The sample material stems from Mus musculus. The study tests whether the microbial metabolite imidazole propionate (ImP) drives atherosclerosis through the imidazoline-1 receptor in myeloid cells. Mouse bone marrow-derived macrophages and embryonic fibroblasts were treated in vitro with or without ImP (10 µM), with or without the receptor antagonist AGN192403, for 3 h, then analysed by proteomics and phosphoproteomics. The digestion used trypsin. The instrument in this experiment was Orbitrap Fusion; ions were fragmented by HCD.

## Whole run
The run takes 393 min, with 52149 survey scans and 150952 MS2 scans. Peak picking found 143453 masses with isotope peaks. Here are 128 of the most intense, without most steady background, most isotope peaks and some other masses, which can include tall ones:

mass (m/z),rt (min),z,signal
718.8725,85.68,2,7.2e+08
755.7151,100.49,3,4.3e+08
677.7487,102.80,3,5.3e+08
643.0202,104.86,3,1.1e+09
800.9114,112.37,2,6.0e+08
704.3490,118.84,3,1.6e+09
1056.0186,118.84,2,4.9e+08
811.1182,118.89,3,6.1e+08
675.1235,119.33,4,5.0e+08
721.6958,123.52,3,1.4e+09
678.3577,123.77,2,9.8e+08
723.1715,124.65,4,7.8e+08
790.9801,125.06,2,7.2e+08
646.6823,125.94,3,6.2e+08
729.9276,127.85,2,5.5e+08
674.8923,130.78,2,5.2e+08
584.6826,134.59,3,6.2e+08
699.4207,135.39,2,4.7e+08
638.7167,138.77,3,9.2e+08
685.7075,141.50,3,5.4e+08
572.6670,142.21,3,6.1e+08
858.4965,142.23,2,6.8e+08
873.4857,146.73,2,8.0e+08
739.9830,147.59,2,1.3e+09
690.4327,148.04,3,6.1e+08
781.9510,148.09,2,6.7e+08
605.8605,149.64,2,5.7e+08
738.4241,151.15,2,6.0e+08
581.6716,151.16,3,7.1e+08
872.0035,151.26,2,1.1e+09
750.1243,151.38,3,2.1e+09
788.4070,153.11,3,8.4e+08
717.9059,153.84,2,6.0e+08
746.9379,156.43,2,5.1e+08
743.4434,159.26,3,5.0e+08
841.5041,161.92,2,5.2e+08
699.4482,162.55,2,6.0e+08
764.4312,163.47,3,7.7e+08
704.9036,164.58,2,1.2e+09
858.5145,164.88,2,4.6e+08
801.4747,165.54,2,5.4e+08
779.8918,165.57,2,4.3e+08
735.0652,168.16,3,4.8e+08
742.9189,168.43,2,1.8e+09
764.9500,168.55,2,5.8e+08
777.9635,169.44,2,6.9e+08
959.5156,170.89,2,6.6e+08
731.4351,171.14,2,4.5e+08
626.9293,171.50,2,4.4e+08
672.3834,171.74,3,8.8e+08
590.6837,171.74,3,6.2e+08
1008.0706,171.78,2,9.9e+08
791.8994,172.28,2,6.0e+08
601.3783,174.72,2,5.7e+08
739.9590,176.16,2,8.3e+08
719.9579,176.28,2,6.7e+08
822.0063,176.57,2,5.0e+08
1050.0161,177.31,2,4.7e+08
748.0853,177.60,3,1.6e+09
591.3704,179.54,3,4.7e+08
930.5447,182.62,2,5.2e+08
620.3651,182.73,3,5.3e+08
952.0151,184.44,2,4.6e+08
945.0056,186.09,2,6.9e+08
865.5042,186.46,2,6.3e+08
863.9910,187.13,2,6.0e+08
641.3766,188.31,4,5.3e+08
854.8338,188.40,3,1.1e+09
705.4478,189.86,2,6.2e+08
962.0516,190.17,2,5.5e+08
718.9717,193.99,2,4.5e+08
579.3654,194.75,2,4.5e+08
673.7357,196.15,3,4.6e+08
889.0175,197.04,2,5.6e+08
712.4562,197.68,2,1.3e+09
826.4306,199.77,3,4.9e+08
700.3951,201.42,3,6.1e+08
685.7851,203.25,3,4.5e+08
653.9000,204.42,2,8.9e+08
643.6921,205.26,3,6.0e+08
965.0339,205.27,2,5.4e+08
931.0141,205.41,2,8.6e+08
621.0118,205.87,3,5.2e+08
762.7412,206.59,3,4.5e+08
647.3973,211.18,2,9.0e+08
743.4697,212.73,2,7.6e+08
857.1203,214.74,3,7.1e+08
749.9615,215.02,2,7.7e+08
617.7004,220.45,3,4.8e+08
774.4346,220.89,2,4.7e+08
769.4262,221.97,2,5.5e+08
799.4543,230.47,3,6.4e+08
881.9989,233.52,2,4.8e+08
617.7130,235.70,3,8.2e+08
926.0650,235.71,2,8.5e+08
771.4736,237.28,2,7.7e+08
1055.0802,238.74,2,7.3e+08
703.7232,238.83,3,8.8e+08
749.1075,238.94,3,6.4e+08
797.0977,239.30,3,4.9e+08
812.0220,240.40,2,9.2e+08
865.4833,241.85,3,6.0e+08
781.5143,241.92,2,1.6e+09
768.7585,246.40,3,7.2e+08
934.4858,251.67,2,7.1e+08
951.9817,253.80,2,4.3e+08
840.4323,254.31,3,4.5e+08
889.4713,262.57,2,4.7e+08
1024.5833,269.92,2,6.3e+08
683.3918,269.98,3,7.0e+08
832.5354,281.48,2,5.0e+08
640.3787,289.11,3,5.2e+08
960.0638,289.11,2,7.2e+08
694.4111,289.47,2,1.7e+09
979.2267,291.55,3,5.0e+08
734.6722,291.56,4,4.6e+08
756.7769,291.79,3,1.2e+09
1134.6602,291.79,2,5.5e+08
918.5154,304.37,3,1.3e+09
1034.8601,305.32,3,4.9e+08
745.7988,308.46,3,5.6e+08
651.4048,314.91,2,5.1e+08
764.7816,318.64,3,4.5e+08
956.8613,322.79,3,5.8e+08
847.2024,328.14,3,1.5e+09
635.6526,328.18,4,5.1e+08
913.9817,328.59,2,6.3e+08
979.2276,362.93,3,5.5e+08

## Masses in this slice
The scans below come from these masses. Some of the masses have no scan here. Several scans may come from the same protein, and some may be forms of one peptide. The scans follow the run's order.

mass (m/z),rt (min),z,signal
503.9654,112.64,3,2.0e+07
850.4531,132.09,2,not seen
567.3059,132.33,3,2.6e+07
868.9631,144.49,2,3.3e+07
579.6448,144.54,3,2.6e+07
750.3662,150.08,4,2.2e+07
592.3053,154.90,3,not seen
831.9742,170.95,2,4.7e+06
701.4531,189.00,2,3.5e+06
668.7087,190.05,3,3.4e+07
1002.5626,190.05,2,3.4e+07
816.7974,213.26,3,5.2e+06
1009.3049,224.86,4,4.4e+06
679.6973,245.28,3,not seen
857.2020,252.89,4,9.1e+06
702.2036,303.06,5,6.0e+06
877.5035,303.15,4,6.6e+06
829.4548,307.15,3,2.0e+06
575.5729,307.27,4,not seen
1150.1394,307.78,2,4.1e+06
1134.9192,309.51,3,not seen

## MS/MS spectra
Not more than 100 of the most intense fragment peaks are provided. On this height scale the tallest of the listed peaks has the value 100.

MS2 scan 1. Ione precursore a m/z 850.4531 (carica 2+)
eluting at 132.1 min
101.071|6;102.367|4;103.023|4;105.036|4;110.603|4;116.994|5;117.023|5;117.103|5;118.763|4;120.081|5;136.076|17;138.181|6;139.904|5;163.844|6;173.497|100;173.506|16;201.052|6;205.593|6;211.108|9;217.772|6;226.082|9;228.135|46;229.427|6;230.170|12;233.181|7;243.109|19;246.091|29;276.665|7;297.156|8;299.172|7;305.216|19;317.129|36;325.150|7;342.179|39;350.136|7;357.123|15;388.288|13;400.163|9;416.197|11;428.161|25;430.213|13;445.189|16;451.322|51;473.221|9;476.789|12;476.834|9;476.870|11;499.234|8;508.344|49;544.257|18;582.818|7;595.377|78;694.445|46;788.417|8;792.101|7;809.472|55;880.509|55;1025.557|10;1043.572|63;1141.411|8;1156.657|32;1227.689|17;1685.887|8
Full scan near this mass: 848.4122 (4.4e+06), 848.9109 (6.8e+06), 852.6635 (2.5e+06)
Call: VQNMALYADVSGK[+304.2071]
Posterior probability: 0.99
Other possibilities: none
Source protein: Translocon-associated protein subunit delta (Ssr4, Q62186)
Ion assignments: 101.071 immonium Q; 136.076 immonium Y; 211.108 b2-NH3; 228.135 b2; 243.109 int(QN); 246.091 int(NM); 305.216 whole tag; 317.129 int(NMA); 325.150 b3-NH3; 342.179 b3; 350.136 int(YAD); 430.213 int(NMAL); 445.189 int(QNMA); 451.322 y1; 473.221 b4; 508.344 y2; 544.257 b5; 595.377 y3; 694.445 y4; 809.472 y5; 880.509 y6; 1025.557 y7-H2O; 1043.572 y7; 1156.657 y8; 1227.689 y9

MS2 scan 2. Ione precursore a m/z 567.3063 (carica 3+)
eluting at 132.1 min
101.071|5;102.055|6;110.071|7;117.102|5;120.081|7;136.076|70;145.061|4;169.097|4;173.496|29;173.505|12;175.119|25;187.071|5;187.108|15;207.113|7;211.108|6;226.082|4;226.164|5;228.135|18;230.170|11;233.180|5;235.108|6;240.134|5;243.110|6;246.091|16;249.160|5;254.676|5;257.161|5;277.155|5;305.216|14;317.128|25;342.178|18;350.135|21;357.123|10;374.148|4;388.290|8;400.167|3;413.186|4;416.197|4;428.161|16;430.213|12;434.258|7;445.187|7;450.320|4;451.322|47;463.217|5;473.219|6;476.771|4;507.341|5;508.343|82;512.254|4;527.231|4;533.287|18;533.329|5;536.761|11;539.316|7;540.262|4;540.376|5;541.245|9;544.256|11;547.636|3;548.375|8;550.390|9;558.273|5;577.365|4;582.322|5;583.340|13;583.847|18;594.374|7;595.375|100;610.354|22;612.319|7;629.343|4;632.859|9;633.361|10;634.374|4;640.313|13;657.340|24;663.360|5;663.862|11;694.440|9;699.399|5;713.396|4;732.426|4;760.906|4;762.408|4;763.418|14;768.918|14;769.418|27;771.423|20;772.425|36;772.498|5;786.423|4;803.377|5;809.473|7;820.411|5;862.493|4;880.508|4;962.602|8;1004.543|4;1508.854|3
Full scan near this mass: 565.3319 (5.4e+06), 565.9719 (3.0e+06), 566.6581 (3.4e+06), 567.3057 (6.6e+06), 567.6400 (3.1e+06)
Same neutral mass as scan 1, at another charge and at about the same time. Recurring here: scan 1's b4, b5, y1, y2, y3, y4, y5 and y6.
Call: VQNMALYADVSGK[+304.2071]
Posterior probability: 0.99
Other possibilities: none
Source protein: Translocon-associated protein subunit delta (Ssr4, Q62186)
Ion assignments: 101.071 immonium Q; 136.076 immonium Y; 211.108 b2-NH3; 226.164 y1(2+); 228.135 b2; 254.676 y2(2+); 305.216 whole tag; 317.128 int(NMA); 342.178 b3; 350.135 int(YAD); 374.148 int(QNM); 430.213 int(NMAL); 445.187 int(QNMA); 451.322 y1; 463.217 int(LYAD); 473.219 b4; 508.343 y2; 527.231 b5-NH3; 544.256 b5; 577.365 y3-H2O; 595.375 y3; 629.343 a6; 640.313 b6-NH3; 657.340 b6; 694.440 y4; 803.377 b7-NH3; 809.473 y5; 820.411 b7; 862.493 y6-H2O; 880.508 y6

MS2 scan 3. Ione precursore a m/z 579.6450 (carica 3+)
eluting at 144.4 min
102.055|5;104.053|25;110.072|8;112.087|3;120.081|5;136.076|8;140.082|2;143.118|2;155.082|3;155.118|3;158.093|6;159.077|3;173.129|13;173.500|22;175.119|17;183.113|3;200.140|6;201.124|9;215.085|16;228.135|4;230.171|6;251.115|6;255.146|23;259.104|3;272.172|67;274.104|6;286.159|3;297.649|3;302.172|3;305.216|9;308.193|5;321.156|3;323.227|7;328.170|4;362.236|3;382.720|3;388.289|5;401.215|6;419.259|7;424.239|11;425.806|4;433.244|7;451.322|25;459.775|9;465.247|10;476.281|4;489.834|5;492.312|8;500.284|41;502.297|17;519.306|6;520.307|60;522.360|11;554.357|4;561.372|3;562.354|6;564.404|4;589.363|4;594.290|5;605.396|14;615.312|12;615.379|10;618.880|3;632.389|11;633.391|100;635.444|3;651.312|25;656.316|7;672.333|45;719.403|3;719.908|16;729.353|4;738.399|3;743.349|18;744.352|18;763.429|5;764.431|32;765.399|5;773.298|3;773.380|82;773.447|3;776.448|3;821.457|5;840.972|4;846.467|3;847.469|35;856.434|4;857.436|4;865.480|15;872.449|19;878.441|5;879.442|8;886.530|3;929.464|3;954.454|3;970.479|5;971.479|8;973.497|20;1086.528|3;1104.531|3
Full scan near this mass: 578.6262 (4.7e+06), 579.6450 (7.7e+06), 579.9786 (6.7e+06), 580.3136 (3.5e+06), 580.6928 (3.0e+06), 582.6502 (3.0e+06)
Call: [+304.2071]-GGTLMTVTGDVEPR
Posterior probability: 0.99
Other possibilities: none
Source protein: Cleavage stimulation factor subunit 2 (Cstf2, Q8BIQ5)
Ion assignments: 102.055 immonium E; 104.053 immonium M; 112.087 immonium R-NH3; 158.093 y1-NH3; 159.077 int(GT); 173.129 int(TV-CO); 175.119 y1; 183.113 int(TV-H2O); 201.124 int(TV); 255.146 y2-NH3; 272.172 y2; 274.104 int(TGD); 302.172 int(TVT); 305.216 whole tag; 362.236 b1; 401.215 y3; 419.259 b2; 492.312 a3; 500.284 y4; 502.297 b3-H2O; 520.307 b3; 605.396 a4; 615.312 y5; 615.379 b4-H2O; 633.391 b4; 672.333 y6; 764.431 b5; 773.380 y7; 847.469 b6-H2O; 865.480 b6; 872.449 y8; 973.497 y9; 1086.528 y10-H2O; 1104.531 y10
Likely co-fragmented peptide: [+304.2071]-C[+57.0215]EGINISGNFYR/3 at m/z 578.63, with 594.290 b2; 651.312 b3; 656.316 y5; 743.349 y6; 856.434 y7; 878.441 b5; 970.479 y8

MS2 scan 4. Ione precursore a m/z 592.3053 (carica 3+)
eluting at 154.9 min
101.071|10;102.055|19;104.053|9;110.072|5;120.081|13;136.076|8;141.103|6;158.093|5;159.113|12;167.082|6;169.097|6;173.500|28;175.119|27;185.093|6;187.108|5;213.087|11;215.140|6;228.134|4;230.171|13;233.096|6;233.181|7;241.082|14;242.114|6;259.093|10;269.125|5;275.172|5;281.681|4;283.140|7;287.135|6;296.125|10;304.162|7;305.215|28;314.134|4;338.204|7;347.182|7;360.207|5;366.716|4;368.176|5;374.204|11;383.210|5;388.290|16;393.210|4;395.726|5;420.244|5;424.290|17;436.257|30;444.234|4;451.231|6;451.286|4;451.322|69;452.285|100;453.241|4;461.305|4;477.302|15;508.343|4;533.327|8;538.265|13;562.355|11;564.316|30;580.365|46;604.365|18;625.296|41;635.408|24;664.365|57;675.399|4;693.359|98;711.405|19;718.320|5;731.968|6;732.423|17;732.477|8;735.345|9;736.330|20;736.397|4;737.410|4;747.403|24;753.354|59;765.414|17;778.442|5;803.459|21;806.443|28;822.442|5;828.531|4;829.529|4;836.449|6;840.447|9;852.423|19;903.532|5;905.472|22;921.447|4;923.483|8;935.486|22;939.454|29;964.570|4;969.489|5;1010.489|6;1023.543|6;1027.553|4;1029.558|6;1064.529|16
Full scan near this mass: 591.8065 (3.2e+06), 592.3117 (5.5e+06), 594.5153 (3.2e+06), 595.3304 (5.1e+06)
Call: [+304.2071]-FPDTASVQSSFER
Posterior probability: 0.99
Other possibilities: none
Source protein: SAFB-like transcription modulator (Sltm, Q8CH25)
Ion assignments: 101.071 immonium Q; 102.055 immonium E; 120.081 immonium F; 158.093 y1-NH3; 175.119 y1; 287.135 y2-NH3; 296.125 int(PDT-H2O); 304.162 y2; 305.215 whole tag; 314.134 int(PDT); 368.176 y6-H2O(2+); 424.290 a1; 451.231 y3; 452.285 b1; 538.265 y4; 625.296 y5; 664.365 b3; 735.345 y6-H2O; 736.330 y6-NH3; 747.403 b4-H2O; 753.354 y6; 765.414 b4; 836.449 b5; 852.423 y7; 905.472 b6-H2O; 921.447 y8-H2O; 923.483 b6; 939.454 y8; 1010.489 y9
Likely co-fragmented peptide: [+304.2071]-MQEIEEMEK[+304.2071]/3 at m/z 592.31, with 451.322 y1; 564.316 b2; 580.365 y2; 693.359 b3; 711.405 y3; 806.443 b4; 840.447 y4; 935.486 b5; 969.489 y5; 1064.529 b6

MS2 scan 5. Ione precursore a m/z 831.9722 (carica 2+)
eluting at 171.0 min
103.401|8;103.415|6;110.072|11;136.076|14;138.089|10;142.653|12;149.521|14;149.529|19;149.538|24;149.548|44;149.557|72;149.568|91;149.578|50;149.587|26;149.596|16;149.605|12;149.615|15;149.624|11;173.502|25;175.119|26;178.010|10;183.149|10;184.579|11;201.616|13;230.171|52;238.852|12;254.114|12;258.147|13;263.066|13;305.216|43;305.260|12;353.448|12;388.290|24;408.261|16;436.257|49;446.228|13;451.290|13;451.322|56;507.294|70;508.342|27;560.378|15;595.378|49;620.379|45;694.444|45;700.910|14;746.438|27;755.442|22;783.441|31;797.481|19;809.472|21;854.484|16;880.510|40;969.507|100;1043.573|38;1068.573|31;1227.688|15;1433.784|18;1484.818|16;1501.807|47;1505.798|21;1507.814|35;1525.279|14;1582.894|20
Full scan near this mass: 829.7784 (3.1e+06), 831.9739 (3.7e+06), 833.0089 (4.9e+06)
Compared with scan 1, the neutral mass is about 36.96 Da lighter. Recurring here: scan 1's y1, y2, y3, y4, y5, y6, y7 and y9. Moved by the same mass: that scan's b4 to 436.257 (b1 here), b5 to 507.294 (b2 here).
Call: [+304.2071]-MALYADVSGK[+304.2071]
Posterior probability: 0.99
Other possibilities: none
Source protein: Translocon-associated protein subunit delta (Ssr4, Q62186)
Ion assignments: 136.076 immonium Y; 305.216 whole tag; 408.261 a1; 436.257 b1; 451.322 y1; 507.294 b2; 508.342 y2; 595.378 y3; 620.379 b3; 694.444 y4; 755.442 a4; 783.441 b4; 809.472 y5; 854.484 b5; 880.510 y6; 969.507 b6; 1043.573 y7; 1068.573 b7; 1227.688 y9

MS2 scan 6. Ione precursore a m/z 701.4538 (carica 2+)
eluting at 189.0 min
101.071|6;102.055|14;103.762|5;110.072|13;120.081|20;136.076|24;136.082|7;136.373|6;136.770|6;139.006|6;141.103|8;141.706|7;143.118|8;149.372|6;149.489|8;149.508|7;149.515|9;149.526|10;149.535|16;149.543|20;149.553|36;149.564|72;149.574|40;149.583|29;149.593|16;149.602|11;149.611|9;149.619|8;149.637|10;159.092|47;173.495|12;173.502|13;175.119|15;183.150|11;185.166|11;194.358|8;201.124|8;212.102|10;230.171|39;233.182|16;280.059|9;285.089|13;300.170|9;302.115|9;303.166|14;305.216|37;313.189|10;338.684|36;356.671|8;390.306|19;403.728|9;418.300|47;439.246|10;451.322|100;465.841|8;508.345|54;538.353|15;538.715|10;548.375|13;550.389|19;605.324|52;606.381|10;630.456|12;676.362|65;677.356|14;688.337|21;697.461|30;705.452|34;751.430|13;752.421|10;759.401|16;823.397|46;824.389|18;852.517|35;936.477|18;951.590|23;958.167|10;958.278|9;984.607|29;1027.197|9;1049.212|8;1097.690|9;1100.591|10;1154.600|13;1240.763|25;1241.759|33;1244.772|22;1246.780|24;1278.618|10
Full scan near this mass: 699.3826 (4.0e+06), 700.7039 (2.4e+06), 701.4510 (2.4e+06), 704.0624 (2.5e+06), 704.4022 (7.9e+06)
Call: [+304.2071]-LSTVFVK[+304.2071]
Posterior probability: 0.95
Other possibilities: none
Source protein: Microtubule-actin cross-linking factor 1, isoforms 6/7 (Macf1, Q69ZZ9)
Ion assignments: 120.081 immonium F; 305.216 whole tag; 390.306 a1; 418.300 b1; 451.322 y1; 550.389 y2; 606.381 b3; 697.461 y3; 705.452 b4; 852.517 b5; 951.590 b6; 984.607 y6

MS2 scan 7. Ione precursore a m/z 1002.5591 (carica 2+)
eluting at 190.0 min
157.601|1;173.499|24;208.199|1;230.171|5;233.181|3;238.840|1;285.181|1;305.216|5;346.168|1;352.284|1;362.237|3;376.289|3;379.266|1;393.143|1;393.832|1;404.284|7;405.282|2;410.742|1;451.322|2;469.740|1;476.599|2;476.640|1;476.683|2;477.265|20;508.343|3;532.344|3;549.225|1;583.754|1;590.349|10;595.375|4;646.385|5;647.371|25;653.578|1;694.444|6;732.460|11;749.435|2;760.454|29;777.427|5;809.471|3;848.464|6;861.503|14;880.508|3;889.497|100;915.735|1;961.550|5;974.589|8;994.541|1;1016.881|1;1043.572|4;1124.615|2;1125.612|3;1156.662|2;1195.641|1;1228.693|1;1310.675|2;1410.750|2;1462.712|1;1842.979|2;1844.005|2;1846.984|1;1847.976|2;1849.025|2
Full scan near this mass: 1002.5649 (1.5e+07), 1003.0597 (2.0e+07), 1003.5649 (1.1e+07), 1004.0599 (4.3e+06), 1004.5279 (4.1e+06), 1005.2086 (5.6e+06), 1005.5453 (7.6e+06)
Against scan 2, this peptide measures about 304.21 Da heavier. Recurring here: that scan's y1, y2, y3, y4, y5 and y6. Shifted by that mass: scan 2's b2 to 532.344, b3 to 646.385, b4 to 777.427, b5 to 848.464, b6 to 961.550.
Call: [+304.2071]-VQNMALYADVSGK[+304.2071]
Posterior probability: 0.99
Other possibilities: none
Source protein: Translocon-associated protein subunit delta (Ssr4, Q62186)
Ion assignments: 305.216 whole tag; 376.289 a1; 404.284 b1; 451.322 y1; 508.343 y2; 532.344 b2; 595.375 y3; 646.385 b3; 694.444 y4; 749.435 a4; 777.427 b4; 809.471 y5; 848.464 b5; 880.508 y6; 961.550 b6; 1043.572 y7; 1124.615 b7; 1125.612 b7+i; 1156.662 y8; 1195.641 b8; 1310.675 b9

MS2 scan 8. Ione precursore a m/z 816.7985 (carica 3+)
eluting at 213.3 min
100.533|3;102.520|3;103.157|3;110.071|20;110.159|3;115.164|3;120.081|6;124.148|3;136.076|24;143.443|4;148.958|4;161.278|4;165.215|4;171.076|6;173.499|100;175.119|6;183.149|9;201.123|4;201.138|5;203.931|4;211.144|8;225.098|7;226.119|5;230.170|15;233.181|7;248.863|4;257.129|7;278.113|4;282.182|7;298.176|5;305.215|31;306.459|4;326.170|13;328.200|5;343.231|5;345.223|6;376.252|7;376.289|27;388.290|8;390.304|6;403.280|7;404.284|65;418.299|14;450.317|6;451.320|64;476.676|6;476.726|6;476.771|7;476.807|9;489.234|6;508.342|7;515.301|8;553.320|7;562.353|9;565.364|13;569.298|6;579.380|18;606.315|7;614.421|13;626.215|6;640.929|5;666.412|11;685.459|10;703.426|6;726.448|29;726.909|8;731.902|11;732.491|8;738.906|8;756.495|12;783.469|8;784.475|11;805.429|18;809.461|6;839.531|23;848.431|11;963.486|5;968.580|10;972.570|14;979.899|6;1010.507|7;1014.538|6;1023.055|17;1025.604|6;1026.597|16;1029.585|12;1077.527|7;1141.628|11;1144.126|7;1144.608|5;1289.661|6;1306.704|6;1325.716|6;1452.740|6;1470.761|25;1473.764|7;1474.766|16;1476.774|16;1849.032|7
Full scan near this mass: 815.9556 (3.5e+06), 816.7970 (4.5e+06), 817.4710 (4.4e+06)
Call: [+304.2071]-VPLAATDGLNSHELFQK[+304.2071]
Posterior probability: 0.99
Other possibilities: none
Source protein: Microtubule-actin cross-linking factor 1, isoforms 6/7 (Macf1, Q69ZZ9)
Ion assignments: 110.071 immonium H; 120.081 immonium F; 282.182 int(PLA); 305.215 whole tag; 376.289 a1; 404.284 b1; 451.320 y1; 553.320 y6(2+); 562.353 y2-NH3; 569.298 int(PLAATD); 579.380 y2; 614.421 b3; 685.459 b4; 726.448 y3; 731.902 b12-H2O(2+); 738.906 y10(2+); 756.495 b5; 805.429 b13(2+); 839.531 y4; 968.580 y5; 972.570 b7; 1014.538 y16-NH3(2+); 1023.055 y16(2+); 1029.585 b8; 1306.704 y8

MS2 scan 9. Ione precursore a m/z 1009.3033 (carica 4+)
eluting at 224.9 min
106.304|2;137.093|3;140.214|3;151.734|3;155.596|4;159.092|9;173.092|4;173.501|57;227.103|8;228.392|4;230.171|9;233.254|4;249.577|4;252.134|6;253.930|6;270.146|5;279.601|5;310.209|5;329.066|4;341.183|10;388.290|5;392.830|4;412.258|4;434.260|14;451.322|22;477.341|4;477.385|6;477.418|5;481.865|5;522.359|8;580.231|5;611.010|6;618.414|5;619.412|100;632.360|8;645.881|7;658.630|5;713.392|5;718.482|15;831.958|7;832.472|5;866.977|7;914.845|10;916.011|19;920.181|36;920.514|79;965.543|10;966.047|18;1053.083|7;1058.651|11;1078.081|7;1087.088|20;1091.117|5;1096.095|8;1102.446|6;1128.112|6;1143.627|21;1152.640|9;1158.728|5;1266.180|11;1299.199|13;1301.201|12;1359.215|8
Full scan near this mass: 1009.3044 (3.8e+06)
Call: [+304.2071]-EPTPEK[+304.2071]PDTQVVSSSIPEWSATPATAVPAK[+304.2071] isolated at M+1
Posterior probability: 0.50
Other possibilities: [+304.2071]-EPTPEK[+304.2071]PDTQ[+0.9840]VVSSSIPEWSATPATAVPAK[+304.2071] (0.10)
Source protein: Microtubule-actin cross-linking factor 1, isoforms 6/7 (Macf1, Q69ZZ9), if the peptide is right
Ion assignments for the leading candidate: 159.092 immonium W; 173.092 int(AT); 227.103 int(PE); 252.134 int(ATP-H2O); 270.146 int(ATP); 310.209 y3(2+); 341.183 int(ATPA); 434.260 b1; 451.322 y1; 522.359 y2; 619.412 y3; 632.360 b3; 645.881 b6(2+); 718.482 y4; 916.011 b11(2+); 965.543 b12(2+); 966.047 b12(2+)+i; 1058.651 y8; 1087.088 b15-H2O(2+); 1096.095 b15(2+); 1143.627 b16-H2O(2+); 1152.640 b16(2+); 1266.180 y22(2+)

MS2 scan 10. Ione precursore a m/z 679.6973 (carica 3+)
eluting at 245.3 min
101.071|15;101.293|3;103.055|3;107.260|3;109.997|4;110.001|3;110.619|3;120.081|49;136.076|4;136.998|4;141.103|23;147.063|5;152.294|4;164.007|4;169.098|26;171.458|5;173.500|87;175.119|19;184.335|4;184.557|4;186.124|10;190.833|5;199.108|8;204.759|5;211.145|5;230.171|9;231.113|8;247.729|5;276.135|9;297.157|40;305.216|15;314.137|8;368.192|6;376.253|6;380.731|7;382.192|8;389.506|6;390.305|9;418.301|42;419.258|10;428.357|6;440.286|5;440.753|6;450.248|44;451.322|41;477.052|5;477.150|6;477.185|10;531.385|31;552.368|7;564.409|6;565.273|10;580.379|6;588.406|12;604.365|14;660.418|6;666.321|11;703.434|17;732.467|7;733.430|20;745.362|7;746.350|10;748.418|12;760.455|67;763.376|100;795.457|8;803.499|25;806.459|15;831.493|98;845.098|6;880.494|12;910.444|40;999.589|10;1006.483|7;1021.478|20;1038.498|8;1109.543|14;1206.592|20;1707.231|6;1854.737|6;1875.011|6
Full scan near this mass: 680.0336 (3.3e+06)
Call: [+304.2071]-LLGN[+0.9840]GAPAQFPTDFQR
Posterior probability: 0.99
Other possibilities: none
Source protein: Microtubule-actin cross-linking factor 1, isoforms 6/7 (Macf1, Q69ZZ9)
Ion assignments: 101.071 immonium Q; 120.081 immonium F; 141.103 int(AP-CO); 169.098 int(AP); 175.119 y1; 199.108 int(PT); 276.135 int(QF); 297.157 int(PAQ); 305.216 whole tag; 314.137 int(PTD); 368.192 int(APAQ); 382.192 y6(2+); 390.305 a1; 418.301 b1; 450.248 y3; 531.385 b2; 565.273 y4; 588.406 b3; 666.321 y5; 703.434 b4; 745.362 y6-H2O; 746.350 y6-NH3; 760.455 b5; 763.376 y6; 803.499 a6; 831.493 b6; 910.444 y7; 999.589 b8; 1021.478 y8-NH3; 1038.498 y8; 1109.543 y9; 1206.592 y10

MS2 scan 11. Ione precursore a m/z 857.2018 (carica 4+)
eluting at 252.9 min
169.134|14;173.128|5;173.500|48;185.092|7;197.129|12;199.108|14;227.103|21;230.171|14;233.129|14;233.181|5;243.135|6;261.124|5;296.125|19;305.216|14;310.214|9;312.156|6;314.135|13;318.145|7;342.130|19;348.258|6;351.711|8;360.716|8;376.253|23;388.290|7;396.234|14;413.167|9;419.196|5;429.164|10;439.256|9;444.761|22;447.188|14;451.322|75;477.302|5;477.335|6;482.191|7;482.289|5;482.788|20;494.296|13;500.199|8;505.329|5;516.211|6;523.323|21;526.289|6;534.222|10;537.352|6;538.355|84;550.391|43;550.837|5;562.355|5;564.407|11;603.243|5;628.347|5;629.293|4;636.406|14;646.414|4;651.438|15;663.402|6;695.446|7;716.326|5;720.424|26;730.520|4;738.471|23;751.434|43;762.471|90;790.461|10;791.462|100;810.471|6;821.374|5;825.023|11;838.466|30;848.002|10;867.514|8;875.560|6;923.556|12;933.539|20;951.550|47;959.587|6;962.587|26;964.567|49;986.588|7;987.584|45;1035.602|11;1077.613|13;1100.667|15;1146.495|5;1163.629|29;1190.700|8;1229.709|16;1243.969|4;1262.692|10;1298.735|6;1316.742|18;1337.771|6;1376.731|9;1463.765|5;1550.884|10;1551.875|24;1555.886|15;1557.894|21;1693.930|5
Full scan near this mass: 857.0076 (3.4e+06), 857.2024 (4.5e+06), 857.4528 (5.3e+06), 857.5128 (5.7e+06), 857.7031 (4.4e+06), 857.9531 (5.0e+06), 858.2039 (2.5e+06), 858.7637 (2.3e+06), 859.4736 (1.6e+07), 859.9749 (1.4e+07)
Call: [+304.2071]-SLGTGAPVIESPYGESISPEDAPESISK[+304.2071]
Posterior probability: 0.99
Other possibilities: none
Source protein: Cleavage stimulation factor subunit 2 (Cstf2, Q8BIQ5)
Ion assignments: 296.125 int(ESP-H2O); 305.216 whole tag; 310.214 int(PVI); 314.135 int(ESP); 318.145 int(PYG); 342.130 int(PED); 413.167 int(PEDA); 429.164 int(SPED); 439.256 int(PVIE); 447.188 int(PYGE); 451.322 y1; 477.335 a2; 482.788 y6(2+); 505.329 b2; 526.289 int(PVIES); 534.222 int(PYGES); 538.355 y2; 562.355 b3; 651.438 y3; 663.402 b4; 720.424 b5; 738.471 y4; 791.462 b6; 867.514 y5; 959.587 a8; 964.567 y6; 987.584 b8; 1035.602 y7; 1100.667 b9; 1229.709 b10; 1298.735 b11-H2O; 1316.742 b11; 1376.731 y10; 1463.765 y11

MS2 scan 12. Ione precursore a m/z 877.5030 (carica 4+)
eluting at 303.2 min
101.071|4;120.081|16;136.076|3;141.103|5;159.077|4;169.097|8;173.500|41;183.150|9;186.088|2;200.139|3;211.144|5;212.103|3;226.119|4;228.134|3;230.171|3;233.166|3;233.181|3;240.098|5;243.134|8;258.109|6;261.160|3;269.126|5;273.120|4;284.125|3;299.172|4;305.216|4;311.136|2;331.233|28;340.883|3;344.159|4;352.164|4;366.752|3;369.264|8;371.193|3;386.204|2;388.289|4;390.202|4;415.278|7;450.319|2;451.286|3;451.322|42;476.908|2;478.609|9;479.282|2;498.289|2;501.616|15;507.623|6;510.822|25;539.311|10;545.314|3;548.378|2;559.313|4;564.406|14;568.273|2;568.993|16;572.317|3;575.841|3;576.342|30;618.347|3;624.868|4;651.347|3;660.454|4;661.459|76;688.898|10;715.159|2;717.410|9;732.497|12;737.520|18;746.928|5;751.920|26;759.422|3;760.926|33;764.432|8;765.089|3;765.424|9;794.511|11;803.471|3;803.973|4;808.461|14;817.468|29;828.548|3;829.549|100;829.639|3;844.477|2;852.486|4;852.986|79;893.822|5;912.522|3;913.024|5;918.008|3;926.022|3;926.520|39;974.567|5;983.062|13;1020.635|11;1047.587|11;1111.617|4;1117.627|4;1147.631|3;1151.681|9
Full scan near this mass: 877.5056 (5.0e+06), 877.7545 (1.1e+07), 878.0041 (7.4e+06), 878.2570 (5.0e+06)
Call: [+304.2071]-K[+304.2071]PADMPQGSLAFLEQASANIPAPLK[+304.2071]
Posterior probability: 0.99
Other possibilities: none
Source protein: Mediator of RNA polymerase II transcription subunit 28 (Med28, Q920D3)
Ion assignments: 101.071 immonium Q; 120.081 immonium F; 141.103 int(PA-CO); 159.077 int(AS); 169.097 int(PA); 183.150 int(IP-CO); 186.088 int(QG); 200.139 int(NI-CO); 211.144 int(IP); 226.119 int(PQ); 228.134 int(NI); 233.166 int(FL-CO); 240.098 int(EQ-H2O); 243.134 int(LE); 258.109 int(EQ); 261.160 int(FL); 273.120 int(QGS); 284.125 int(PAD); 299.172 int(ANI); 305.216 whole tag; 331.233 y3(2+); 344.159 int(ASAN); 366.752 y4(2+); 369.264 b1(2+); 371.193 int(LEQ); 386.204 int(QGSL); 390.202 int(FLE); 415.278 y5(2+); 451.322 y1; 510.822 b4(2+); 564.406 y2; 576.342 b5(2+); 624.868 b6(2+); 661.459 y3; 688.898 b7(2+); 717.410 b8(2+); 732.497 y4; 737.520 b1; 751.920 b9-H2O(2+); 760.926 b9(2+); 808.461 b10-H2O(2+); 817.468 b10(2+); 829.549 y5; 844.477 b11-NH3(2+); 852.986 b11(2+); 918.008 b12-NH3(2+); 926.520 b12(2+); 983.062 b13(2+); 1020.635 b4; 1047.587 b14(2+); 1111.617 b15(2+); 1151.681 b5
Likely co-fragmented peptide: [+304.2071]-C[+57.0215]SVLPLSQNQEFMPFVK[+304.2071]/3 at m/z 878.15, with 651.347 b3; 764.432 b4; 794.511 y4; 974.567 b6

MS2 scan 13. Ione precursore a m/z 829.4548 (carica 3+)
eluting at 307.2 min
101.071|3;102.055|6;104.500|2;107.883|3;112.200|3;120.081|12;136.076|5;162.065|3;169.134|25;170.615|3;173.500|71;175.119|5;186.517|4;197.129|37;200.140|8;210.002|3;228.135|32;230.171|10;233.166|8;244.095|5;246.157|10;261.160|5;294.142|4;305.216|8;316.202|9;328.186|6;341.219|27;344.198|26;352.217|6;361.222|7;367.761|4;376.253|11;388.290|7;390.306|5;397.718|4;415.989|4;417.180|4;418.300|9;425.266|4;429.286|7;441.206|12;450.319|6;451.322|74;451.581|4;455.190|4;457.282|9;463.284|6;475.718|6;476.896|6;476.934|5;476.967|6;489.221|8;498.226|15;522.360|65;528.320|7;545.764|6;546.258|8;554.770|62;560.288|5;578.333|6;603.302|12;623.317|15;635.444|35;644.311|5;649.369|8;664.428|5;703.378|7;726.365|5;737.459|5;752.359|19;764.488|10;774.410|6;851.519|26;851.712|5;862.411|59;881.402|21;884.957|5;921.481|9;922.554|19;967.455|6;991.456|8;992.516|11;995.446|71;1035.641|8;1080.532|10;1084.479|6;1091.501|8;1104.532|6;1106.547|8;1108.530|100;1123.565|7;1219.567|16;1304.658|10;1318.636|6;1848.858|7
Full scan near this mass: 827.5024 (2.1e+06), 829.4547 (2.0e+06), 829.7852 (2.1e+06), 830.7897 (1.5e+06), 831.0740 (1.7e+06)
Call: [+304.2071]-ASC[+57.0215]EENLPVFIASELAK[+304.2071]
Posterior probability: 0.99
Other possibilities: none
Source protein: Microtubule-actin cross-linking factor 1, isoforms 6/7 (Macf1, Q69ZZ9)
Ion assignments: 102.055 immonium E; 120.081 immonium F; 305.216 whole tag; 344.198 int(PVF); 376.253 b1; 451.322 y1; 457.282 int(LPVF); 463.284 b2; 522.360 y2; 528.320 int(PVFIA); 623.317 b3; 635.444 y3; 737.459 y11-H2O(2+); 752.359 b4; 764.488 y4; 851.519 y5; 881.402 b5; 922.554 y6; 967.455 a6; 995.446 b6; 1035.641 y7; 1080.532 a7; 1091.501 b7-NH3; 1108.530 b7; 1304.658 b9
Likely co-fragmented peptide: [+304.2071]-IC[+57.0215]ALDDNVC[+57.0215]MAFAGLTADAR/3 at m/z 830.07, with 175.119 y1; 246.157 y2; 578.333 b2; 649.369 b3; 703.378 y7; 774.410 y8; 921.481 y9; 992.516 y10; 1106.547 b7; 1123.565 y11

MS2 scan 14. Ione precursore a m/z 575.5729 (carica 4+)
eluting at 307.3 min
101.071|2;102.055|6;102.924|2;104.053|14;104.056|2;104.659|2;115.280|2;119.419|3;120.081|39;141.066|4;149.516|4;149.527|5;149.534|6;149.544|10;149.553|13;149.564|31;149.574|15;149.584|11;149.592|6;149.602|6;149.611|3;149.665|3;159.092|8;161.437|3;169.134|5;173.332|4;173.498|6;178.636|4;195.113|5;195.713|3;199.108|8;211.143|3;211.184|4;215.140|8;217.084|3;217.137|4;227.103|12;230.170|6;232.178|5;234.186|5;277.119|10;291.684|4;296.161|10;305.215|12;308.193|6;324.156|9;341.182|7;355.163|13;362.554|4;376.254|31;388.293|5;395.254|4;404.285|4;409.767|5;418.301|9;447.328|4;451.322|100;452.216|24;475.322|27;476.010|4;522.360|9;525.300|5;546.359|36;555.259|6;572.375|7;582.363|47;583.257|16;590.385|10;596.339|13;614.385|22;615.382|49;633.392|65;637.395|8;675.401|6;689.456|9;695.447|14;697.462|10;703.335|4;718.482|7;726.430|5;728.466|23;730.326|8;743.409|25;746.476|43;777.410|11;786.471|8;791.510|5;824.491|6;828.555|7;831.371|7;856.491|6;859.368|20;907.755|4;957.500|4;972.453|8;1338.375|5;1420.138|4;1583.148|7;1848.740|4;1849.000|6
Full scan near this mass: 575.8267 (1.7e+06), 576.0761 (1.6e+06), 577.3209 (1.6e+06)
Call: [+304.2071]-AVASLPPEQMFELMK[+304.2071]
Posterior probability: 0.99
Other possibilities: none
Source protein: Cleavage stimulation factor subunit 2 (Cstf2, Q8BIQ5) (or a close relative)
Ion assignments: 101.071 immonium Q; 102.055 immonium E; 104.053 immonium M; 120.081 immonium F; 195.113 int(PP); 199.108 int(PE-CO); 211.143 int(LP); 227.103 int(PE); 277.119 int(FE); 291.684 y2(2+); 305.215 whole tag; 324.156 int(PPE); 355.163 int(PEQ); 376.254 b1; 447.328 a2; 451.322 y1; 452.216 int(PPEQ); 475.322 b2; 546.359 b3; 582.363 y2; 583.257 int(PPEQM); 615.382 b4-H2O; 633.392 b4; 695.447 y3; 718.482 a5; 728.466 b5-H2O; 730.326 int(PPEQMF); 746.476 b5; 777.410 y10(2+); 824.491 y4

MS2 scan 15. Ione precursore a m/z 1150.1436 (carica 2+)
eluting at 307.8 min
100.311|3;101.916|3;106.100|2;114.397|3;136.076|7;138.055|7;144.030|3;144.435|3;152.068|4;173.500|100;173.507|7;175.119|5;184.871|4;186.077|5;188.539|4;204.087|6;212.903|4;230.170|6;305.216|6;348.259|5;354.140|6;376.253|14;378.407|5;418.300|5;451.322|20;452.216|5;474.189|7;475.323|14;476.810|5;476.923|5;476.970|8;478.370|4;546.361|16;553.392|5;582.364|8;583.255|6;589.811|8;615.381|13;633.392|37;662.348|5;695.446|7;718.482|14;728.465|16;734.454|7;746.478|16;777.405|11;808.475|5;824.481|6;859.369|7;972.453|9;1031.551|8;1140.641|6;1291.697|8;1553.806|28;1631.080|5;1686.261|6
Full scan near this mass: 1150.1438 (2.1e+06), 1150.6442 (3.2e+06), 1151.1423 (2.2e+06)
The same neutral mass as scan 14, at another charge. The peaks in common include that scan's b2, b3, b4, b5, y1, y2, y3 and y10(2+).
Call: [+304.2071]-AVASLPPEQMFELMK[+304.2071]
Posterior probability: 0.99
Other possibilities: none
Source protein: Cleavage stimulation factor subunit 2 (Cstf2, Q8BIQ5) (or a close relative)
Ion assignments: 305.216 whole tag; 348.259 a1; 376.253 b1; 451.322 y1; 452.216 int(PPEQ); 475.323 b2; 546.361 b3; 582.364 y2; 583.255 int(PPEQM); 615.381 b4-H2O; 633.392 b4; 695.446 y3; 718.482 a5; 728.465 b5-H2O; 746.478 b5; 777.405 y10(2+); 1553.806 y10

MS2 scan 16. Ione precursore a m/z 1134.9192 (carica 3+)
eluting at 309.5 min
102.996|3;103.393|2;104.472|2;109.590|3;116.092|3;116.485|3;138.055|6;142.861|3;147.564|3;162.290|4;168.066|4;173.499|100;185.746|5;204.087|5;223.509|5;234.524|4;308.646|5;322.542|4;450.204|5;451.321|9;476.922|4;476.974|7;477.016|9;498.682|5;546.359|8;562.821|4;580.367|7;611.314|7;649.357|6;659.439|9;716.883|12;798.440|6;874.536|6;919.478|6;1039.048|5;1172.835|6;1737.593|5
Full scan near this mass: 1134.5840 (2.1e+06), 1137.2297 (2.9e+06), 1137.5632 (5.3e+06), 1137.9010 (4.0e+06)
Call: [+304.2071]-GALISQEDSNLASLGNVDLC[+57.0215]ELSMEK[+304.2071] isolated at M+1
Posterior probability: 0.50
Other possibilities: [+304.2071]-GALISQEDSNLASLGN[+0.9840]VDLC[+57.0215]ELSMEK[+304.2071] (0.05)
Source protein: Microtubule-actin cross-linking factor 1, isoforms 6/7 (Macf1, Q69ZZ9), if the peptide is right
Ion assignments for the leading candidate: 451.321 y1; 546.359 b3; 580.367 y2; 659.439 b4; 798.440 y4; 874.536 b6

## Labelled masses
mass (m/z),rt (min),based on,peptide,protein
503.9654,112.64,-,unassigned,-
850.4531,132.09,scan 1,VQNMALYADVSGK[+304.2071],Ssr4
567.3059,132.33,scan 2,VQNMALYADVSGK[+304.2071],Ssr4
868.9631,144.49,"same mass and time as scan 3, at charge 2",[+304.2071]-GGTLMTVTGDVEPR,Cstf2
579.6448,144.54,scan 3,[+304.2071]-GGTLMTVTGDVEPR,Cstf2
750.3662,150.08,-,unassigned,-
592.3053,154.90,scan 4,[+304.2071]-FPDTASVQSSFER,Sltm
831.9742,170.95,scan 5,[+304.2071]-MALYADVSGK[+304.2071],Ssr4
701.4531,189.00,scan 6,[+304.2071]-LSTVFVK[+304.2071],Macf1
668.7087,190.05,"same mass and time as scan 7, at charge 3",[+304.2071]-VQNMALYADVSGK[+304.2071],Ssr4
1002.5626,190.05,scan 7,[+304.2071]-VQNMALYADVSGK[+304.2071],Ssr4
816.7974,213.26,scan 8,[+304.2071]-VPLAATDGLNSHELFQK[+304.2071],Macf1
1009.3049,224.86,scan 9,[+304.2071]-EPTPEK[+304.2071]PDTQVVSSSIPEWSATPATAVPAK[+304.2071] isolated at M+1 (only a guess),"Macf1, if the peptide is right"
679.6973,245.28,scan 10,[+304.2071]-LLGN[+0.9840]GAPAQFPTDFQR,Macf1
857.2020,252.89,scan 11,[+304.2071]-SLGTGAPVIESPYGESISPEDAPESISK[+304.2071],Cstf2
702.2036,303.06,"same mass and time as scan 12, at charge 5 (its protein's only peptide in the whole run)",[+304.2071]-K[+304.2071]PADMPQGSLAFLEQASANIPAPLK[+304.2071],Med28 (rests on one peptide)
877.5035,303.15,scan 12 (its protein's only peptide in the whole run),[+304.2071]-K[+304.2071]PADMPQGSLAFLEQASANIPAPLK[+304.2071],Med28 (rests on one peptide)
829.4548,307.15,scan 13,[+304.2071]-ASC[+57.0215]EENLPVFIASELAK[+304.2071],Macf1
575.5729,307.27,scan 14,[+304.2071]-AVASLPPEQMFELMK[+304.2071],Cstf2 (or a close relative)
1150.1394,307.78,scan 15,[+304.2071]-AVASLPPEQMFELMK[+304.2071],Cstf2 (or a close relative)
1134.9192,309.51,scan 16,[+304.2071]-GALISQEDSNLASLGNVDLC[+57.0215]ELSMEK[+304.2071] isolated at M+1 (uncertain),"Macf1, if the peptide is right"

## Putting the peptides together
- Scans 1, 2, 5 and 7: 2 peptides of Translocon-associated protein subunit delta (Ssr4, Q62186). These scans cover residues 60-72 of its 172 residues.
- Scans 3, 11, 14 and 15: 3 peptides of Cleavage stimulation factor subunit 2 (Cstf2, Q8BIQ5). These scans cover residues 103-145 and 331-344 of its 580 residues. 1 of the peptides could also come from a close relative.
- Scans 6, 8, 10 and 13: 4 peptides of Microtubule-actin cross-linking factor 1, isoforms 6/7 (Macf1, Q69ZZ9). These scans cover residues 603-619, 724-739, 1078-1094 and 1398-1404 of its 3305 residues. Scans 9 and 16 may belong here too.